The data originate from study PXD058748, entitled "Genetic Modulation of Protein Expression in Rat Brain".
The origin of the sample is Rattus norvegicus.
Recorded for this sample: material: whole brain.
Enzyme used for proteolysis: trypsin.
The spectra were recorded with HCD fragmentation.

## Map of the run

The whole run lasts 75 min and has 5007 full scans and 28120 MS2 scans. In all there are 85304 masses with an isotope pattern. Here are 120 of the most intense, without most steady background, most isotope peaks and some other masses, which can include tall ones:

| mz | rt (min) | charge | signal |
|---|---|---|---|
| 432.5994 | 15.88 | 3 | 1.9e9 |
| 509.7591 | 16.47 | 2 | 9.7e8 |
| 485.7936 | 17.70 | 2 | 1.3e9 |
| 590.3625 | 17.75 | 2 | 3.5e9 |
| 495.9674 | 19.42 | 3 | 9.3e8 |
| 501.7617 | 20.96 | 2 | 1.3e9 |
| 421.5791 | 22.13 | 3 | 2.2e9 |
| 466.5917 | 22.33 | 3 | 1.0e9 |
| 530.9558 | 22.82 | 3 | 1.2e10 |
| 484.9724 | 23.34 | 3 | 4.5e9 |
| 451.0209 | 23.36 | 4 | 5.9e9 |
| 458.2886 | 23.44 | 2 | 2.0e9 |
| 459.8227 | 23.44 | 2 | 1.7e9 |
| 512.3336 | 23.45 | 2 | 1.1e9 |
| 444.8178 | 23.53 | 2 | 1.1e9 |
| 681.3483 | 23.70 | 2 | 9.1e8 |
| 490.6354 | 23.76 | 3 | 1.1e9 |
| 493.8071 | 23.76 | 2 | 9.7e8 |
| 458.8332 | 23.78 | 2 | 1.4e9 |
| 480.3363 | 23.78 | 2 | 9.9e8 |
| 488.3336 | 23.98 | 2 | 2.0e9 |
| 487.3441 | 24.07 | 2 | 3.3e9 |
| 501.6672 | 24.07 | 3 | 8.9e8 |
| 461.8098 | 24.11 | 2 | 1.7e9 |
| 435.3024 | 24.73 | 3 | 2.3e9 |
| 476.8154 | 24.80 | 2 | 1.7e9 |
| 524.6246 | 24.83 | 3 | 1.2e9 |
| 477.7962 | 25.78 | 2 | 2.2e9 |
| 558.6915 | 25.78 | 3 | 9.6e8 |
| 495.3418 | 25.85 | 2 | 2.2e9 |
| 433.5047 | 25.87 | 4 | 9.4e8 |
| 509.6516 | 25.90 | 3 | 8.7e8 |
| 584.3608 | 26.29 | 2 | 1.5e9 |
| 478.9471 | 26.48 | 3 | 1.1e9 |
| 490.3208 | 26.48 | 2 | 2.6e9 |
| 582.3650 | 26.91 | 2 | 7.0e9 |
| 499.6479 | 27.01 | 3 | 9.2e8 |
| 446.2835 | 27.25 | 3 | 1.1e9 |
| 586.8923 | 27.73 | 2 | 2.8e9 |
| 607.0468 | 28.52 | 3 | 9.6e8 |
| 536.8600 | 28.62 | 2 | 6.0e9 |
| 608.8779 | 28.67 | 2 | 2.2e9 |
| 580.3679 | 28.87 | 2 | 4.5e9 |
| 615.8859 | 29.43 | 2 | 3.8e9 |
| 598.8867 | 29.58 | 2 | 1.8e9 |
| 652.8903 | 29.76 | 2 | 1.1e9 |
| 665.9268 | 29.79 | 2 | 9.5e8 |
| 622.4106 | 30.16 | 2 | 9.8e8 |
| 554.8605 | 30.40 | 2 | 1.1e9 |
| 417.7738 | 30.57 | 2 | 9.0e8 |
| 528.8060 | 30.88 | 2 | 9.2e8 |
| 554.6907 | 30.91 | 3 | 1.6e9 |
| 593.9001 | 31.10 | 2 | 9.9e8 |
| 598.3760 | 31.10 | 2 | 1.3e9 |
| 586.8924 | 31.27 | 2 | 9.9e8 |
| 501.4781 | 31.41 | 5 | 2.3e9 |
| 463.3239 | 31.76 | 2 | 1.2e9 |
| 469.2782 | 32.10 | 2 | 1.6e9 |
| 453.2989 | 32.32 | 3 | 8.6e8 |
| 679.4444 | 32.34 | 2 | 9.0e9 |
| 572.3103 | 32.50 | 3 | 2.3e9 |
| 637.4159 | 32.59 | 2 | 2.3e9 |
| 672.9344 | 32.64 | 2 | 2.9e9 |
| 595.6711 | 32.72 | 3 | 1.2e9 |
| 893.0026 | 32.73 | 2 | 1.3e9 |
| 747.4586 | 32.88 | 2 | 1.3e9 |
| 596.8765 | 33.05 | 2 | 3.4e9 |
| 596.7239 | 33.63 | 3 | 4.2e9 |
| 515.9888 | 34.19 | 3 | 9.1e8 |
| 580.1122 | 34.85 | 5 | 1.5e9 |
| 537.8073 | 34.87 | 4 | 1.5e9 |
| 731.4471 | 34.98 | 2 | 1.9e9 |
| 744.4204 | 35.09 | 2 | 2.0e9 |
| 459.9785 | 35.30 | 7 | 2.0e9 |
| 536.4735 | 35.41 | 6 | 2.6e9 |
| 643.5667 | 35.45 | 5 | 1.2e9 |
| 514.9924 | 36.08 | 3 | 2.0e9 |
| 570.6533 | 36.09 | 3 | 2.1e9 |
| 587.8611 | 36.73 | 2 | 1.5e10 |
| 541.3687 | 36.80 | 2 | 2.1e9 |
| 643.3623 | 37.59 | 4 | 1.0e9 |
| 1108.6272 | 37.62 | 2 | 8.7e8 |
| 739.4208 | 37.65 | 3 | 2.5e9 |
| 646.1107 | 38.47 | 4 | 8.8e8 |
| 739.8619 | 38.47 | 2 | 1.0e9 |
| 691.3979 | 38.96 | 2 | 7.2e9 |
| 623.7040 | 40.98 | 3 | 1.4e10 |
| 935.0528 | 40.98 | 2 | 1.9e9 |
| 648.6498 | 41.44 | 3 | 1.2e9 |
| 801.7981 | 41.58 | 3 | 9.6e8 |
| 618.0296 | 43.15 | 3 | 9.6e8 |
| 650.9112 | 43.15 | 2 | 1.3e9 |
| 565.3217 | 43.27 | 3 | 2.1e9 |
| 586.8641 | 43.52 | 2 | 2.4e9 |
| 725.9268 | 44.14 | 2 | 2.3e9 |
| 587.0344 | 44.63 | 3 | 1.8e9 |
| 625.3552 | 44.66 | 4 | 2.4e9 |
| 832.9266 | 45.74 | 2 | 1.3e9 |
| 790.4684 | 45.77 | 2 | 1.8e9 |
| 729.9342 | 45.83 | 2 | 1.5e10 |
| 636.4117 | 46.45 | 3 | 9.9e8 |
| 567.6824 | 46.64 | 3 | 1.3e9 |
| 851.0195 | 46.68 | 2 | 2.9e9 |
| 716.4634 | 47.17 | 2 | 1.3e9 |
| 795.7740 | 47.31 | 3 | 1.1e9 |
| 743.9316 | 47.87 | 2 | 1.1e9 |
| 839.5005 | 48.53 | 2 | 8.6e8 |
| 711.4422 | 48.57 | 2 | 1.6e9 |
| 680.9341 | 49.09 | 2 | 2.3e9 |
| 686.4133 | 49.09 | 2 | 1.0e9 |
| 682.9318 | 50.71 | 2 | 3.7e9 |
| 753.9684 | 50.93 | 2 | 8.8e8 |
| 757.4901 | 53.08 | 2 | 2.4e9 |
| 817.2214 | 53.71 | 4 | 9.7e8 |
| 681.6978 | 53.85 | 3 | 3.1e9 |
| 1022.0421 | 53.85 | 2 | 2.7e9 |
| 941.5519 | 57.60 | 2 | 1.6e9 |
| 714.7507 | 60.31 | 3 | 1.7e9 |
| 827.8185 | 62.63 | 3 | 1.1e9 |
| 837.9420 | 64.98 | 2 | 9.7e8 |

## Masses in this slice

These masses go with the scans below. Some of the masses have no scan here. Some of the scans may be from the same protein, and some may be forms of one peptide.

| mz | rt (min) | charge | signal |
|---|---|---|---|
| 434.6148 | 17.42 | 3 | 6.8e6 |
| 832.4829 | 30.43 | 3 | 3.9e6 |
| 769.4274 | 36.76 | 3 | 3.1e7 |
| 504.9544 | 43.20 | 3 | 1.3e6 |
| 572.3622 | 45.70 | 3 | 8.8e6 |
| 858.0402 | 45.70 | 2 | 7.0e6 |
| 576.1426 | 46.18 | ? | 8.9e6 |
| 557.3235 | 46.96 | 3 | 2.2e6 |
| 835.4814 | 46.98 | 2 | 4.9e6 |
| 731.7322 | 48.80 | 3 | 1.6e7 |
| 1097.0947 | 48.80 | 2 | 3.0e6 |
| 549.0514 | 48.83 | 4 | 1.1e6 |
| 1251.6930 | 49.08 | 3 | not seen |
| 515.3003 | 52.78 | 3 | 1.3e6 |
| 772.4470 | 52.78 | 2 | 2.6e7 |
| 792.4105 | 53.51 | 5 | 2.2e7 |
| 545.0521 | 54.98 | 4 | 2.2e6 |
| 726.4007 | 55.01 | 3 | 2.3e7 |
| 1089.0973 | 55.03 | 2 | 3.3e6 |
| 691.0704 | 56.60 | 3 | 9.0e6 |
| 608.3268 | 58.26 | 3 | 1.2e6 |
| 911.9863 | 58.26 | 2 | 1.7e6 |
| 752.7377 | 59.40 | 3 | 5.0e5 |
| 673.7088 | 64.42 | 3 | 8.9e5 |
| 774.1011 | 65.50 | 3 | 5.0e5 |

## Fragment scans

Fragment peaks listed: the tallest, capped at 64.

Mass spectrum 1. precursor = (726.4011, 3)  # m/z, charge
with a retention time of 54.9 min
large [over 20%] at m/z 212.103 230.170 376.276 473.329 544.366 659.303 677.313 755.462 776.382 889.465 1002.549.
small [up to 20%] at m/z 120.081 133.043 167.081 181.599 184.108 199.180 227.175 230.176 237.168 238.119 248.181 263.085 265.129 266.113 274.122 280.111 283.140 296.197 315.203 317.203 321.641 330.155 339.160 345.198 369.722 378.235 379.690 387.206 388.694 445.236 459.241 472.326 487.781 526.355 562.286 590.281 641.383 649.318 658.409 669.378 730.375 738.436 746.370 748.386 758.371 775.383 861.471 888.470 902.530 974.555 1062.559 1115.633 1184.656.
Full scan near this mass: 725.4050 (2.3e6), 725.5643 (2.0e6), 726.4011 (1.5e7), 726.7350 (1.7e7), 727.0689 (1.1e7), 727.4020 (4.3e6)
Fragment matches: [(376.28, "y1 +K[TMT6plex]"), (473.33, "y2 +P"), (237.17, "y2²⁺"), (544.37, "y3 +A"), (658.41, "y4 +N"), (755.46, "y5 +P"), (378.24, "y5²⁺"), (902.53, "y6 +F"), (1062.56, "y7 +C[Carbamidomethyl]"), (345.20, "b1 +[TMT6plex]-D"), (459.24, "b2 +N"), (590.28, "b3 +M"), (677.31, "b4 +S"), (776.38, "b5 +V"), (889.47, "b6 +I"), (1002.55, "b7 +L"), (1115.63, "b8 +I"), (526.36, "y3-H2O"), (641.38, "y4-NH3"), (738.44, "y5-NH3"), (369.72, "y5-NH3²⁺"), (659.30, "b4-H2O"), (758.37, "b5-H2O"), (317.20, "a1"), (562.29, "a3"), (649.32, "a4"), (748.39, "a5"), (861.47, "a6"), (974.56, "a7"), (184.11, "internal PN-CO"), (199.18, "internal IL-CO"), (212.10, "internal PN"), (227.18, "internal IL"), (274.12, "internal IC[Carbamidomethyl]"), (283.14, "internal PNA"), (387.21, "internal LIC[Carbamidomethyl]"), (120.08, "imm F"), (133.04, "imm C(cam)"), (230.17, "intact tag")]
Likeliest peptide: [TMT6plex]-DNMSVILIC[Carbamidomethyl]FPNAPK[TMT6plex], probability 0.99
Source protein: Protein phosphatase 1A (Ppm1a, P20650)

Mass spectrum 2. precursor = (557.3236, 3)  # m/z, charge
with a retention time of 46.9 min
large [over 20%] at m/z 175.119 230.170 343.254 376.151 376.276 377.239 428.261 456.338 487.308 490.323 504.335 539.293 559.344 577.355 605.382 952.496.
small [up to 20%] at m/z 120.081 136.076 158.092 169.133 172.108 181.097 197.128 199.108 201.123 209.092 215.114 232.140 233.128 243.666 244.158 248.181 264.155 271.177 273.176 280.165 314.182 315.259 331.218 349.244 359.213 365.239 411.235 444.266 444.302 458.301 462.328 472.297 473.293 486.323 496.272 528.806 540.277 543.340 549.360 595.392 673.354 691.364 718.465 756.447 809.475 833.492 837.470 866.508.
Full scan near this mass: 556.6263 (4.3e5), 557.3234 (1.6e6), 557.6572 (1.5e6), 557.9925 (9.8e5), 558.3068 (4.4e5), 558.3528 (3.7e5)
Fragment matches: [(376.28, "y1 +K[TMT6plex]"), (504.34, "y2 +Q"), (605.38, "y3 +T"), (718.47, "y4 +L"), (833.49, "y5 +D"), (377.24, "b1 +[TMT6plex]-F"), (490.32, "b2 +L"), (577.36, "b3 +S"), (837.47, "b5 +PY"), (952.50, "b6 +D"), (486.32, "y2-H2O"), (487.31, "y2-NH3"), (244.16, "y2-NH3²⁺"), (559.34, "b3-H2O"), (349.24, "a1"), (462.33, "a2"), (549.36, "a3"), (809.48, "a5"), (201.12, "internal LS"), (376.15, "internal PYD"), (120.08, "imm F"), (136.08, "imm Y"), (230.17, "intact tag")]
Likeliest peptide: [TMT6plex]-FLSPYDLTQK[TMT6plex], probability 0.99
Source protein: Large ribosomal subunit protein uL16m (Mrpl16, Q5M818)

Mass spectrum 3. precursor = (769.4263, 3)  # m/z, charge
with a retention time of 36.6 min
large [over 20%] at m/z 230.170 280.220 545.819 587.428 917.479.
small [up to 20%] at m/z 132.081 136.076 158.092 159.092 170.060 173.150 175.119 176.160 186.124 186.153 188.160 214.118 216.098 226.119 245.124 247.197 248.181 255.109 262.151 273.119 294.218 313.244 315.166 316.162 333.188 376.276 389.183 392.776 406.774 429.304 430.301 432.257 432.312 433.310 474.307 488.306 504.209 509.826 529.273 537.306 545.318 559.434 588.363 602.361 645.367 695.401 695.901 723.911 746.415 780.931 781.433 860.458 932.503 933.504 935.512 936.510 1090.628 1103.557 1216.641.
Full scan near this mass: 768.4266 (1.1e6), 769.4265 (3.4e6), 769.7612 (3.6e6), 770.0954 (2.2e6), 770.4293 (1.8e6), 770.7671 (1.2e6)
Fragment matches: [(175.12, "y1 +R"), (262.15, "y2 +S"), (333.19, "y3 +A"), (432.26, "y4 +V"), (645.37, "y6 +VN"), (746.42, "y7 +T"), (860.46, "y8 +N"), (917.48, "y9 +G"), (1103.56, "y10 +W"), (1216.64, "y11 +I"), (587.43, "b1 +[TMT6plex]-K[TMT6plex]"), (294.22, "b1²⁺"), (406.77, "b3²⁺ +PQ"), (488.31, "b4²⁺ +Y"), (1090.63, "b5 +D"), (545.82, "b5²⁺"), (602.36, "b6²⁺ +I"), (695.40, "b7²⁺ +W"), (723.91, "b8²⁺ +G"), (780.93, "b9²⁺ +N"), (158.09, "y1-NH3"), (245.12, "y2-NH3"), (316.16, "y3-NH3"), (529.27, "y5-NH3"), (537.31, "b5-NH3²⁺"), (559.43, "a1"), (186.12, "internal VN-CO"), (214.12, "internal VN"), (216.10, "internal NT"), (226.12, "internal PQ"), (255.11, "internal GNT-H2O"), (273.12, "internal GNT"), (315.17, "internal NTV"), (389.18, "internal PQY"), (504.21, "internal PQYD"), (136.08, "imm Y"), (159.09, "imm W"), (230.17, "intact tag"), (695.90, "b7²⁺ iso1"), (781.43, "b9²⁺ iso1")]
Likeliest peptide: [TMT6plex]-K[TMT6plex]PQYDIWGNTVNVASR, probability 0.99
Source protein: Adenylate cyclase type 5 (Adcy5, Q04400) (or a close relative)

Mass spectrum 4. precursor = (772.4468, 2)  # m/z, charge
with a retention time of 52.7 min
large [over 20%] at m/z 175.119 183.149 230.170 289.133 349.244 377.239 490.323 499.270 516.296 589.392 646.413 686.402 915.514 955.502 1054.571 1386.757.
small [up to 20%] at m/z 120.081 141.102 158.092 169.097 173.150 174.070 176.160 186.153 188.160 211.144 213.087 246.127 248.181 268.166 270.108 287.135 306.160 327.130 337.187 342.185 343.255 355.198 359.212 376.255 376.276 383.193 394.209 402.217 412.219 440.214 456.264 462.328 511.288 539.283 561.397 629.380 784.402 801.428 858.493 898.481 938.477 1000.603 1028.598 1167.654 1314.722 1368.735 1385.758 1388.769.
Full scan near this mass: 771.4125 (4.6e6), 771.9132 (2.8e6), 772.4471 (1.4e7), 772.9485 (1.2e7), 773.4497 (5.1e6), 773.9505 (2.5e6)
Fragment matches: [(175.12, "y1 +R"), (306.16, "y2 +M"), (516.30, "y4 +PI"), (629.38, "y5 +I"), (686.40, "y6 +G"), (801.43, "y7 +D"), (898.48, "y8 +P"), (955.50, "y9 +G"), (1054.57, "y10 +V"), (1167.65, "y11 +L"), (377.24, "b1 +[TMT6plex]-F"), (490.32, "b2 +L"), (589.39, "b3 +V"), (646.41, "b4 +G"), (858.49, "b6 +PD"), (915.51, "b7 +G"), (1028.60, "b8 +I"), (158.09, "y1-NH3"), (289.13, "y2-NH3"), (402.22, "y3-NH3"), (499.27, "y4-NH3"), (784.40, "y7-NH3"), (938.48, "y9-NH3"), (349.24, "a1"), (462.33, "a2"), (561.40, "a3"), (1000.60, "a8"), (183.15, "internal IP-CO"), (211.14, "internal IP"), (213.09, "internal PD"), (268.17, "internal GIP"), (270.11, "internal GPD"), (327.13, "internal GPDG"), (342.19, "internal PIM"), (383.19, "internal PDGI"), (120.08, "imm F"), (230.17, "intact tag")]
Likeliest peptide: [TMT6plex]-FLVGPDGIPIMR, probability 0.99
Source protein: Glutathione peroxidase 3 (Gpx3, P23764)

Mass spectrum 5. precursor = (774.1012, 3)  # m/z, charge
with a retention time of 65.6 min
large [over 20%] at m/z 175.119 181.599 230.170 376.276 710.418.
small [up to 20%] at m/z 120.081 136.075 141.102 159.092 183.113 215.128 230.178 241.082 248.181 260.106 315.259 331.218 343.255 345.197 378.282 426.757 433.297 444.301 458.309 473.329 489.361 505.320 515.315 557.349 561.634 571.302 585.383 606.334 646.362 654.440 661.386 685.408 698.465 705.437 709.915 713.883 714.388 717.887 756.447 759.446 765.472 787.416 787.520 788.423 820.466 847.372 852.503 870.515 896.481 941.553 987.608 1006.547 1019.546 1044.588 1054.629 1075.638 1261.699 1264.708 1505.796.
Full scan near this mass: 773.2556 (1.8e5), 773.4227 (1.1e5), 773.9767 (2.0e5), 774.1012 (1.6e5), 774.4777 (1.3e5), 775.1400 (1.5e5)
Fragment matches: [(376.28, "y1 +K[TMT6plex]"), (505.32, "y2 +E"), (705.44, "y4 +SI"), (820.47, "y5 +D"), (1006.55, "y6 +W"), (343.26, "b1 +[TMT6plex]-I"), (444.30, "b2 +T"), (654.44, "b4 +PL"), (870.52, "b6 +ES"), (941.55, "b7 +A"), (1054.63, "b8 +L"), (765.47, "b5-H2O"), (852.50, "b6-H2O"), (315.26, "a1"), (159.09, "imm W"), (230.17, "intact tag")]
Likeliest peptide: [TMT6plex]-ITPLESALM[Oxidation]IWDSIEK[TMT6plex], probability 0.99
Source protein: Telomeric repeat-binding factor (Terf1, A6JFC1)

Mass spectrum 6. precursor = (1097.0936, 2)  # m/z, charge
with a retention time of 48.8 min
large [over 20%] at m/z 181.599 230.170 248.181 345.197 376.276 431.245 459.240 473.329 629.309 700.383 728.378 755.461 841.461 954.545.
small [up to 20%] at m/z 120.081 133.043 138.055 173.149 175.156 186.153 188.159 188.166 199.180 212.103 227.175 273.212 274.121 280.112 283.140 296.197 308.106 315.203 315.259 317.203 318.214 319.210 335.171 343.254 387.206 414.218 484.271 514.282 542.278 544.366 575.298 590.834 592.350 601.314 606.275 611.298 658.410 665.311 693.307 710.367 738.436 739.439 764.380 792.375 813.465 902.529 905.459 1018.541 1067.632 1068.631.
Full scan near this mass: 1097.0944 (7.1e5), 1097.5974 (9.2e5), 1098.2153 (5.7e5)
Compared with scan 1, this peptide measures about 15.99 Da heavier. Recurring here: that scan's b1, b2, y1, y2, y3, y4, y5 and y6. Moved by the same mass: scan 1's b3 to 606.28, b4 to 693.31, b5 to 792.38, b6 to 905.46, b7 to 1018.54.
Fragment matches: [(376.28, "y1 +K[TMT6plex]"), (473.33, "y2 +P"), (544.37, "y3 +A"), (658.41, "y4 +N"), (755.46, "y5 +P"), (902.53, "y6 +F"), (345.20, "b1 +[TMT6plex]-D"), (459.24, "b2 +N"), (606.28, "b3 +M[Oxidation]"), (693.31, "b4 +S"), (792.38, "b5 +V"), (905.46, "b6 +I"), (1018.54, "b7 +L"), (738.44, "y5-NH3"), (542.28, "b3-CH4SO"), (629.31, "b4-CH4SO"), (728.38, "b5-CH4SO"), (841.46, "b6-CH4SO"), (954.55, "b7-CH4SO"), (1067.63, "b8-CH4SO"), (317.20, "a1"), (431.25, "a2"), (665.31, "a4"), (764.38, "a5"), (283.14, "internal PNA"), (387.21, "internal LIC[Carbamidomethyl]"), (120.08, "imm F"), (133.04, "imm C(cam)"), (230.17, "intact tag")]
Likeliest peptide: [TMT6plex]-DNM[Oxidation]SVILIC[Carbamidomethyl]FPNAPK[TMT6plex], probability 0.99
Source protein: Protein phosphatase 1A (Ppm1a, P20650)

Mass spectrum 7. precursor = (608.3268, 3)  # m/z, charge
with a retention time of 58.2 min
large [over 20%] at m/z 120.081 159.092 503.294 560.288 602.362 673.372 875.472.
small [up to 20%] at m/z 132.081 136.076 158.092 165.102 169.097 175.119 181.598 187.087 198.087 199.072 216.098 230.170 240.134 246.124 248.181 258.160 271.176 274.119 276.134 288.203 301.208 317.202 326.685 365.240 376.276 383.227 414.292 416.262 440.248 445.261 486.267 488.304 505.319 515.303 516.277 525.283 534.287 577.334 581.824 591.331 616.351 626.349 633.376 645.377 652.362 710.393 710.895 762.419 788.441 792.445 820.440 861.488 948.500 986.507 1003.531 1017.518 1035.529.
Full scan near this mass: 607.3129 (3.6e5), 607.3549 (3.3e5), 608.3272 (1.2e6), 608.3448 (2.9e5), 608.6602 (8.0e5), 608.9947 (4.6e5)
Fragment matches: [(175.12, "y1 +R"), (288.20, "y2 +L"), (416.26, "y3 +Q"), (503.29, "y4 +S"), (602.36, "y5 +V"), (788.44, "y6 +W"), (875.47, "y7 +S"), (1003.53, "y8 +Q"), (317.20, "b1 +[TMT6plex]-S"), (445.26, "b2 +Q"), (560.29, "b3 +D"), (673.37, "b4 +L"), (820.44, "b5 +F"), (948.50, "b6 +Q"), (1035.53, "b7 +S"), (158.09, "y1-NH3"), (271.18, "y2-NH3"), (486.27, "y4-NH3"), (986.51, "y8-NH3"), (1017.52, "b7-H2O"), (645.38, "a4"), (792.45, "a5"), (198.09, "internal QS-H2O"), (216.10, "internal QS"), (246.12, "internal SW-CO"), (274.12, "internal SW"), (276.13, "internal FQ"), (120.08, "imm F"), (159.09, "imm W"), (230.17, "intact tag")]
Likeliest peptide: [TMT6plex]-SQDLFQSWVSQLR, probability 0.99
Source protein: Oxysterol-binding protein (Osbpl7, A0ABK0L2K0)

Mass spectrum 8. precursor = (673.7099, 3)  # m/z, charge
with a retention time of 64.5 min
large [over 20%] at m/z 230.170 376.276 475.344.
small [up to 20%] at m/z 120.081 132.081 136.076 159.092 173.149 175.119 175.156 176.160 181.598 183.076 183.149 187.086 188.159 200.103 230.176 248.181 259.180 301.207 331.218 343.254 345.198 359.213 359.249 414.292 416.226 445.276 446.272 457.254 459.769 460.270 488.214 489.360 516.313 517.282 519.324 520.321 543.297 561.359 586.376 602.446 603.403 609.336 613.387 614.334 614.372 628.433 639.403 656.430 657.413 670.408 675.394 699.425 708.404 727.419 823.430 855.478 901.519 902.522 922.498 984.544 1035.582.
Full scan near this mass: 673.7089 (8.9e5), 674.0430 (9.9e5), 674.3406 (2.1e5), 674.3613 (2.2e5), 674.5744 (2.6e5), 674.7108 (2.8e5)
Fragment matches: [(175.12, "y1 +R"), (446.27, "y4 +GLT"), (609.34, "y5 +Y"), (708.40, "y6 +V"), (823.43, "y7 +D"), (922.50, "y8 +V"), (1035.58, "y9 +L"), (331.22, "b1 +[TMT6plex]-T"), (517.28, "b3 +AD"), (614.33, "b4 +P"), (727.42, "b5 +L"), (984.54, "b7 +WA"), (699.43, "a5"), (136.08, "imm Y"), (159.09, "imm W"), (230.17, "intact tag")]
Likeliest peptide: [TMT6plex]-TADPLWALVDVYGLTR, probability 0.99
Source protein: E3 ubiquitin-protein ligase NEURL1 (Neurl1, A0A8I5ZN22)

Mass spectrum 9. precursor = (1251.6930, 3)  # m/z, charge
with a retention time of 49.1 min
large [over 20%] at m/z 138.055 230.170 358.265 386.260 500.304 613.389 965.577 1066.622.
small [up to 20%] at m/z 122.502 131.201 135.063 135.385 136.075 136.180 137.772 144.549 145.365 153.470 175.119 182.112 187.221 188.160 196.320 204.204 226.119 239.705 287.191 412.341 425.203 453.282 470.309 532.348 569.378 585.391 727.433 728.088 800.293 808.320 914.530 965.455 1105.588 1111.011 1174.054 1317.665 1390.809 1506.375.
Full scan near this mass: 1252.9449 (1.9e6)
Fragment matches: [(175.12, "y1 +R"), (470.31, "y4 +PVV"), (569.38, "y5 +V"), (965.58, "y9"), (1066.62, "y10 +T"), (1390.81, "y13 +PQV"), (287.19, "b1 +[TMT6plex]-G"), (386.26, "b2 +V"), (500.30, "b3 +N"), (613.39, "b4 +I"), (727.43, "b6 +GG"), (1105.59, "b10"), (453.28, "y4-NH3"), (358.27, "a2"), (585.39, "a4"), (226.12, "internal PQ"), (425.20, "internal PPTE"), (136.08, "imm Y"), (230.17, "intact tag")]
Likeliest peptide: [TMT6plex]-GVNIGGAGSYIYEK[TMT6plex]PPTEAPQVTGPIEVPVVR, probability 0.90
Source protein: Cysteine-rich protein 2 (Crip2, P36201)

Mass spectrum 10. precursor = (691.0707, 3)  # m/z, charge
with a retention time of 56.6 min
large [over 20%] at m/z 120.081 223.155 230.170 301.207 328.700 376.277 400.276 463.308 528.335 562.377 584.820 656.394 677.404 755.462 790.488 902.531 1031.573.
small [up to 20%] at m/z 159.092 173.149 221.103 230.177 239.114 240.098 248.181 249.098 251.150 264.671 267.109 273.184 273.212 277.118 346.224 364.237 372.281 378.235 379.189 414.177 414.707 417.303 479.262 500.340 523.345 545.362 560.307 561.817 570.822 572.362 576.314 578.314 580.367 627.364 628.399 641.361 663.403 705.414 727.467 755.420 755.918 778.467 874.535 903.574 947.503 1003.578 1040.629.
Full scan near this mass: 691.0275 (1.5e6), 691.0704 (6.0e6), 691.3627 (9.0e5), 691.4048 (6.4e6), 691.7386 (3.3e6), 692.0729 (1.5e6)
Fragment matches: [(376.28, "y1 +K[TMT6plex]"), (463.31, "y2 +S"), (562.38, "y3 +V"), (677.40, "y4 +D"), (790.49, "y5 +L"), (903.57, "y6 +I"), (1040.63, "y7 +H"), (301.21, "b1 +[TMT6plex]-A"), (400.28, "b2 +V"), (528.34, "b3 +Q"), (656.39, "b4 +Q"), (755.46, "b5 +V"), (902.53, "b6 +F"), (1031.57, "b7 +E"), (584.82, "b8²⁺ +H"), (641.36, "b9²⁺ +I"), (755.42, "b11²⁺ +LD"), (223.16, "y2-H2O²⁺"), (273.21, "a1"), (372.28, "a2"), (500.34, "a3"), (628.40, "a4"), (727.47, "a5"), (874.54, "a6"), (1003.58, "a7"), (239.11, "internal EH-CO"), (249.10, "internal EH-H2O"), (251.15, "internal HI"), (267.11, "internal EH"), (277.12, "internal FE"), (364.24, "internal HIL"), (414.18, "internal FEH"), (479.26, "internal HILD"), (120.08, "imm F"), (230.17, "intact tag"), (755.92, "b11²⁺ iso1")]
Likeliest peptide: [TMT6plex]-AVQQVFEHILDVSK[TMT6plex], probability 0.99
Source protein: Complement C2 (C2, A0A8J8YKQ8)

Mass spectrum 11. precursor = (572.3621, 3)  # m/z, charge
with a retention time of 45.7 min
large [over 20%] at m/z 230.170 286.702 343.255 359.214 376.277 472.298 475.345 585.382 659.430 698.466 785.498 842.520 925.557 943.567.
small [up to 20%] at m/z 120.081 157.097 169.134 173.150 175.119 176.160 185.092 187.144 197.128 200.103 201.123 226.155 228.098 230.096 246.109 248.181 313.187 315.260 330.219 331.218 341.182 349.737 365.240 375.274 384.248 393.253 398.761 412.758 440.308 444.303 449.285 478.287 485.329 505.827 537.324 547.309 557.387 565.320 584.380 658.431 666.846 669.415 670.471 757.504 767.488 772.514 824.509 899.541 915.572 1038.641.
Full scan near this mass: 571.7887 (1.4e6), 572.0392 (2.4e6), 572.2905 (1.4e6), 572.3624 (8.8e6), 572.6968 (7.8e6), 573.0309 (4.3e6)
Fragment matches: [(376.28, "y1 +K[TMT6plex]"), (475.35, "y2 +V"), (286.70, "y3²⁺ +P"), (659.43, "y4 +S"), (330.22, "y4²⁺"), (772.51, "y5 +L"), (359.21, "b1 +[TMT6plex]-E"), (472.30, "b2 +L"), (585.38, "b3 +I"), (698.47, "b4 +L"), (785.50, "b5 +S"), (842.52, "b6 +G"), (943.57, "b7 +T"), (767.49, "b5-H2O"), (824.51, "b6-H2O"), (925.56, "b7-H2O"), (1038.64, "b8-H2O"), (331.22, "a1"), (444.30, "a2"), (557.39, "a3"), (670.47, "a4"), (757.50, "a5"), (915.57, "a7"), (157.10, "internal SP-CO"), (169.13, "internal PV-CO"), (185.09, "internal SP"), (197.13, "internal PV"), (201.12, "internal LS"), (228.10, "internal SGT-H2O"), (246.11, "internal SGT"), (230.17, "intact tag")]
Likeliest peptide: [TMT6plex]-ELILSGTLSPVK[TMT6plex], probability 0.99
Source protein: Protein prenyltransferase alpha subunit repeat containing 1 (Ptar1, D3ZWG9)

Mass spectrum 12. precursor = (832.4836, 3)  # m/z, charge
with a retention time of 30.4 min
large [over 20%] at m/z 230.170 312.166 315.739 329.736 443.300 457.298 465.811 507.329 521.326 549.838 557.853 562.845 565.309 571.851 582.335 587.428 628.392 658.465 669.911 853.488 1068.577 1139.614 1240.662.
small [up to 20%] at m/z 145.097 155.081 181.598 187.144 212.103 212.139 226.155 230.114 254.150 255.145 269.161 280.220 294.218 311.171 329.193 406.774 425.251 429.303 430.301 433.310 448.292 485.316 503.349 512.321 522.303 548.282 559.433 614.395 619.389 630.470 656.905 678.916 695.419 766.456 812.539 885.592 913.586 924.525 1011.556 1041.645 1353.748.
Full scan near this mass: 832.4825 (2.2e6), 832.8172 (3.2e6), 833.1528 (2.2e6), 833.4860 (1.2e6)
Fragment matches: [(329.19, "y3 +GPR"), (582.34, "y6 +PGV"), (695.42, "y7 +L"), (766.46, "y8 +A"), (853.49, "y9 +S"), (924.53, "y10 +A"), (1011.56, "y11 +S"), (1068.58, "y12 +G"), (1139.61, "y13 +A"), (1240.66, "y14 +T"), (1353.75, "y15 +L"), (587.43, "b1 +[TMT6plex]-K[TMT6plex]"), (294.22, "b1²⁺"), (658.47, "b2 +A"), (329.74, "b2²⁺"), (812.54, "b4 +PG"), (406.77, "b4²⁺"), (913.59, "b5 +T"), (457.30, "b5²⁺"), (1041.65, "b6 +Q"), (521.33, "b6²⁺"), (571.85, "b7²⁺ +T"), (628.39, "b8²⁺ +L"), (678.92, "b9²⁺ +T"), (255.15, "y2-NH3"), (312.17, "y3-NH3"), (565.31, "y6-NH3"), (448.29, "b5-H2O²⁺"), (512.32, "b6-H2O²⁺"), (562.85, "b7-H2O²⁺"), (619.39, "b8-H2O²⁺"), (669.91, "b9-H2O²⁺"), (559.43, "a1"), (630.47, "a2"), (885.59, "a5"), (155.08, "internal PG"), (212.10, "internal TQ-H2O"), (230.11, "internal TQ"), (254.15, "internal PGV"), (311.17, "internal PGVG"), (230.17, "intact tag")]
Likeliest peptide: [TMT6plex]-K[TMT6plex]APGTQTLTAGSASALPGVGPR, probability 0.99
Source protein: Oxysterol-binding protein (Osbpl7, A0ABK0L2K0)

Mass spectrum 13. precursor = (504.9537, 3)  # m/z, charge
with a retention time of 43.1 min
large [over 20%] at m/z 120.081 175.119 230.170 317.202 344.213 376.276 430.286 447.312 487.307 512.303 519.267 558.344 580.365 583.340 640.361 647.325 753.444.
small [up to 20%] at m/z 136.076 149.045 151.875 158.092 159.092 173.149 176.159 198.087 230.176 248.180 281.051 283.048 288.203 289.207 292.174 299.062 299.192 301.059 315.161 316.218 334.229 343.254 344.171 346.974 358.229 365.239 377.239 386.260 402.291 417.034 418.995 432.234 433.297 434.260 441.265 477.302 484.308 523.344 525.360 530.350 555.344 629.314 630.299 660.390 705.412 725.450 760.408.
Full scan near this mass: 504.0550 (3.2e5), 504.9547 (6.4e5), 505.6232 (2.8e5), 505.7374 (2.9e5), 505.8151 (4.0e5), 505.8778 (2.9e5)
Fragment matches: [(175.12, "y1 +R"), (432.23, "y3 +AW"), (519.27, "y4 +S"), (647.33, "y5 +Q"), (760.41, "y6 +I"), (344.21, "b1 +[TMT6plex]-N"), (441.27, "b2 +P"), (512.30, "b3 +A"), (583.34, "b4 +A"), (640.36, "b5 +G"), (753.44, "b6 +L"), (158.09, "y1-NH3"), (344.17, "y2-NH3"), (629.31, "y5-H2O"), (630.30, "y5-NH3"), (315.16, "y5-H2O²⁺"), (316.22, "a1"), (484.31, "a3"), (555.34, "a4"), (725.45, "a6"), (159.09, "imm W"), (230.17, "intact tag")]
Likeliest peptide: [TMT6plex]-NPAAGLIQSAWR, probability 0.99
Source protein: Potassium voltage-gated channel subfamily KQT member 2 (Kcnq2, O88943)

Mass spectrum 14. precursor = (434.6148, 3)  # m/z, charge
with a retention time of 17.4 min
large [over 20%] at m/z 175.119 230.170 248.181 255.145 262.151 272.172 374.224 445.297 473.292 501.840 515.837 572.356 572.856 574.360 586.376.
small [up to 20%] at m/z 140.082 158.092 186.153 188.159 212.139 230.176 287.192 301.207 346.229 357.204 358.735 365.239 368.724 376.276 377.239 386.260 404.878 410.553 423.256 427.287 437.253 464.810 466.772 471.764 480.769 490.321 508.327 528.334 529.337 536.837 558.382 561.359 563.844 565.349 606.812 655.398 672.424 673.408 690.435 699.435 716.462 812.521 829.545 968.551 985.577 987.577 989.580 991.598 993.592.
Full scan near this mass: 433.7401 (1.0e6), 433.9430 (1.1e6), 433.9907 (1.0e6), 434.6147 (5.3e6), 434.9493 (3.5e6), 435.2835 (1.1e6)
Fragment matches: [(175.12, "y1 +R"), (272.17, "y2 +P"), (716.46, "y4 +SK[TMT6plex]"), (358.74, "y4²⁺"), (829.55, "y5 +L"), (464.81, "y6²⁺ +V"), (508.33, "y7²⁺ +S"), (287.19, "b1 +[TMT6plex]-G"), (374.22, "b2 +S"), (473.29, "b3 +V"), (586.38, "b4 +L"), (673.41, "b5 +S"), (515.84, "b6²⁺ +K[TMT6plex]"), (158.09, "y1-NH3"), (255.15, "y2-NH3"), (699.44, "y4-NH3"), (812.52, "y5-NH3"), (655.40, "b5-H2O"), (346.23, "a2"), (445.30, "a3"), (558.38, "a4"), (230.17, "intact tag")]
Likeliest peptide: [TMT6plex]-GSVLSK[TMT6plex]PR, probability 0.99
Source protein: Potassium voltage-gated channel subfamily KQT member 2 (Kcnq2, O88943)

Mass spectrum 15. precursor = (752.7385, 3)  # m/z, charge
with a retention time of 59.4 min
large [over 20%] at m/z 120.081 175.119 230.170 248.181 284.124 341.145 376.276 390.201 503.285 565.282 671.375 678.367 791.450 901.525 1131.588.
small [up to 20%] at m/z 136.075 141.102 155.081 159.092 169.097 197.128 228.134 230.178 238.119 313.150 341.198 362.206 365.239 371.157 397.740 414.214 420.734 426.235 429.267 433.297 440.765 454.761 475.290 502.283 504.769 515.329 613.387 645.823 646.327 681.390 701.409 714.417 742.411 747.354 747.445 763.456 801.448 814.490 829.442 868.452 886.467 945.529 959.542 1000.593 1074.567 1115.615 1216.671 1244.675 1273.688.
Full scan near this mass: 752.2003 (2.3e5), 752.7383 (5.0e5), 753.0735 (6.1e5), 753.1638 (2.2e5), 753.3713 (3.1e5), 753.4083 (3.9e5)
Fragment matches: [(175.12, "y1 +R"), (515.33, "y4 +NIL"), (701.41, "y5 +W"), (814.49, "y6 +L"), (901.53, "y7 +S"), (1000.59, "y8 +V"), (1115.62, "y9 +D"), (1216.67, "y10 +T"), (1273.69, "y11 +G"), (390.20, "b1 +[TMT6plex]-C[Carbamidomethyl]"), (503.29, "b2 +L"), (671.38, "b4 +PA"), (742.41, "b5 +A"), (829.44, "b6 +S"), (886.47, "b7 +G"), (868.45, "b7-H2O"), (362.21, "a1"), (475.29, "a2"), (714.42, "a5"), (801.45, "a6"), (313.15, "internal ASGP"), (371.16, "internal PGTD"), (414.21, "internal LWN"), (159.09, "imm W"), (230.17, "intact tag")]
Likeliest peptide: [TMT6plex]-C[Carbamidomethyl]LPAASGPGTDVSLWNILR, probability 0.99
Source protein: Oxysterol-binding protein (Osbpl7, A0ABK0L2K0)

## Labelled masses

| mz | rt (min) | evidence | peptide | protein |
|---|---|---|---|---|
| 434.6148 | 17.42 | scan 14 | [TMT6plex]-GSVLSK[TMT6plex]PR | Kcnq2 |
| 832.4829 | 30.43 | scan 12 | [TMT6plex]-K[TMT6plex]APGTQTLTAGSASALPGVGPR | Osbpl7 |
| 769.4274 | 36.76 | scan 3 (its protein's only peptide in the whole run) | [TMT6plex]-K[TMT6plex]PQYDIWGNTVNVASR | Adcy5 (or a close relative) (rests on one peptide) |
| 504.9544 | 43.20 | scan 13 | [TMT6plex]-NPAAGLIQSAWR | Kcnq2 |
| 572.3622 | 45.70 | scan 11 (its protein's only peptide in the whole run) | [TMT6plex]-ELILSGTLSPVK[TMT6plex] | Ptar1 (rests on one peptide) |
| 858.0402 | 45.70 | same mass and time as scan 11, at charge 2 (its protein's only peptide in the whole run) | [TMT6plex]-ELILSGTLSPVK[TMT6plex] | Ptar1 (rests on one peptide) |
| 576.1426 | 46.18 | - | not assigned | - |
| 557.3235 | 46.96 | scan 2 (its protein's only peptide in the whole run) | [TMT6plex]-FLSPYDLTQK[TMT6plex] | Mrpl16 (rests on one peptide) |
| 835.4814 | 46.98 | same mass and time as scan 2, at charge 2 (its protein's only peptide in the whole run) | [TMT6plex]-FLSPYDLTQK[TMT6plex] | Mrpl16 (rests on one peptide) |
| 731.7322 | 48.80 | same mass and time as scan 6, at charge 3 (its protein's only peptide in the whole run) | [TMT6plex]-DNM[Oxidation]SVILIC[Carbamidomethyl]FPNAPK[TMT6plex] | Ppm1a (rests on one peptide) |
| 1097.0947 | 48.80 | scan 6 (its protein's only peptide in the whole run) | [TMT6plex]-DNM[Oxidation]SVILIC[Carbamidomethyl]FPNAPK[TMT6plex] | Ppm1a (rests on one peptide) |
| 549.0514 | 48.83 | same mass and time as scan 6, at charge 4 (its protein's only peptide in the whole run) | [TMT6plex]-DNM[Oxidation]SVILIC[Carbamidomethyl]FPNAPK[TMT6plex] | Ppm1a (rests on one peptide) |
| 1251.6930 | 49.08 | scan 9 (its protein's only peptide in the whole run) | [TMT6plex]-GVNIGGAGSYIYEK[TMT6plex]PPTEAPQVTGPIEVPVVR | Crip2 (rests on one peptide) |
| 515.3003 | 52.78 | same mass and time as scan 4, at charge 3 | [TMT6plex]-FLVGPDGIPIMR | Gpx3 |
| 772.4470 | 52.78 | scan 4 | [TMT6plex]-FLVGPDGIPIMR | Gpx3 |
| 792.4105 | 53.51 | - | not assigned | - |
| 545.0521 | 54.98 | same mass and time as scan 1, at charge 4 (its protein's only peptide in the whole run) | [TMT6plex]-DNMSVILIC[Carbamidomethyl]FPNAPK[TMT6plex] | Ppm1a (rests on one peptide) |
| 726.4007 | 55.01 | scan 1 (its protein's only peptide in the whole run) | [TMT6plex]-DNMSVILIC[Carbamidomethyl]FPNAPK[TMT6plex] | Ppm1a (rests on one peptide) |
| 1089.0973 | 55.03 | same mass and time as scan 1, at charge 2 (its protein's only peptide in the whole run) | [TMT6plex]-DNMSVILIC[Carbamidomethyl]FPNAPK[TMT6plex] | Ppm1a (rests on one peptide) |
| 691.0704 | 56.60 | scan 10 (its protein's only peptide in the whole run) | [TMT6plex]-AVQQVFEHILDVSK[TMT6plex] | Complement C2 (A0A8J8YKQ8) (rests on one peptide) |
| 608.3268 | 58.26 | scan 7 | [TMT6plex]-SQDLFQSWVSQLR | Osbpl7 |
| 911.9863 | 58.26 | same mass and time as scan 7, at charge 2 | [TMT6plex]-SQDLFQSWVSQLR | Osbpl7 |
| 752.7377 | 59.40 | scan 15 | [TMT6plex]-C[Carbamidomethyl]LPAASGPGTDVSLWNILR | Osbpl7 |
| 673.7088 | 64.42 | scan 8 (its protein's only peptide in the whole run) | [TMT6plex]-TADPLWALVDVYGLTR | Neurl1 (rests on one peptide) |
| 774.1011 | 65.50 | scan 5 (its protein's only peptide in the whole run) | [TMT6plex]-ITPLESALM[Oxidation]IWDSIEK[TMT6plex] | Terf1 (rests on one peptide) |

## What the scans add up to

- Scans 7, 12 and 15: 3 peptides of Oxysterol-binding protein (Osbpl7, A0ABK0L2K0). These scans cover residues 126-138, 155-176 and 461-479 of its 837 residues.
- Scans 13 and 14: 2 peptides of Potassium voltage-gated channel subfamily KQT member 2 (Kcnq2, O88943). These scans cover residues 51-58 and 334-345 of its 852 residues.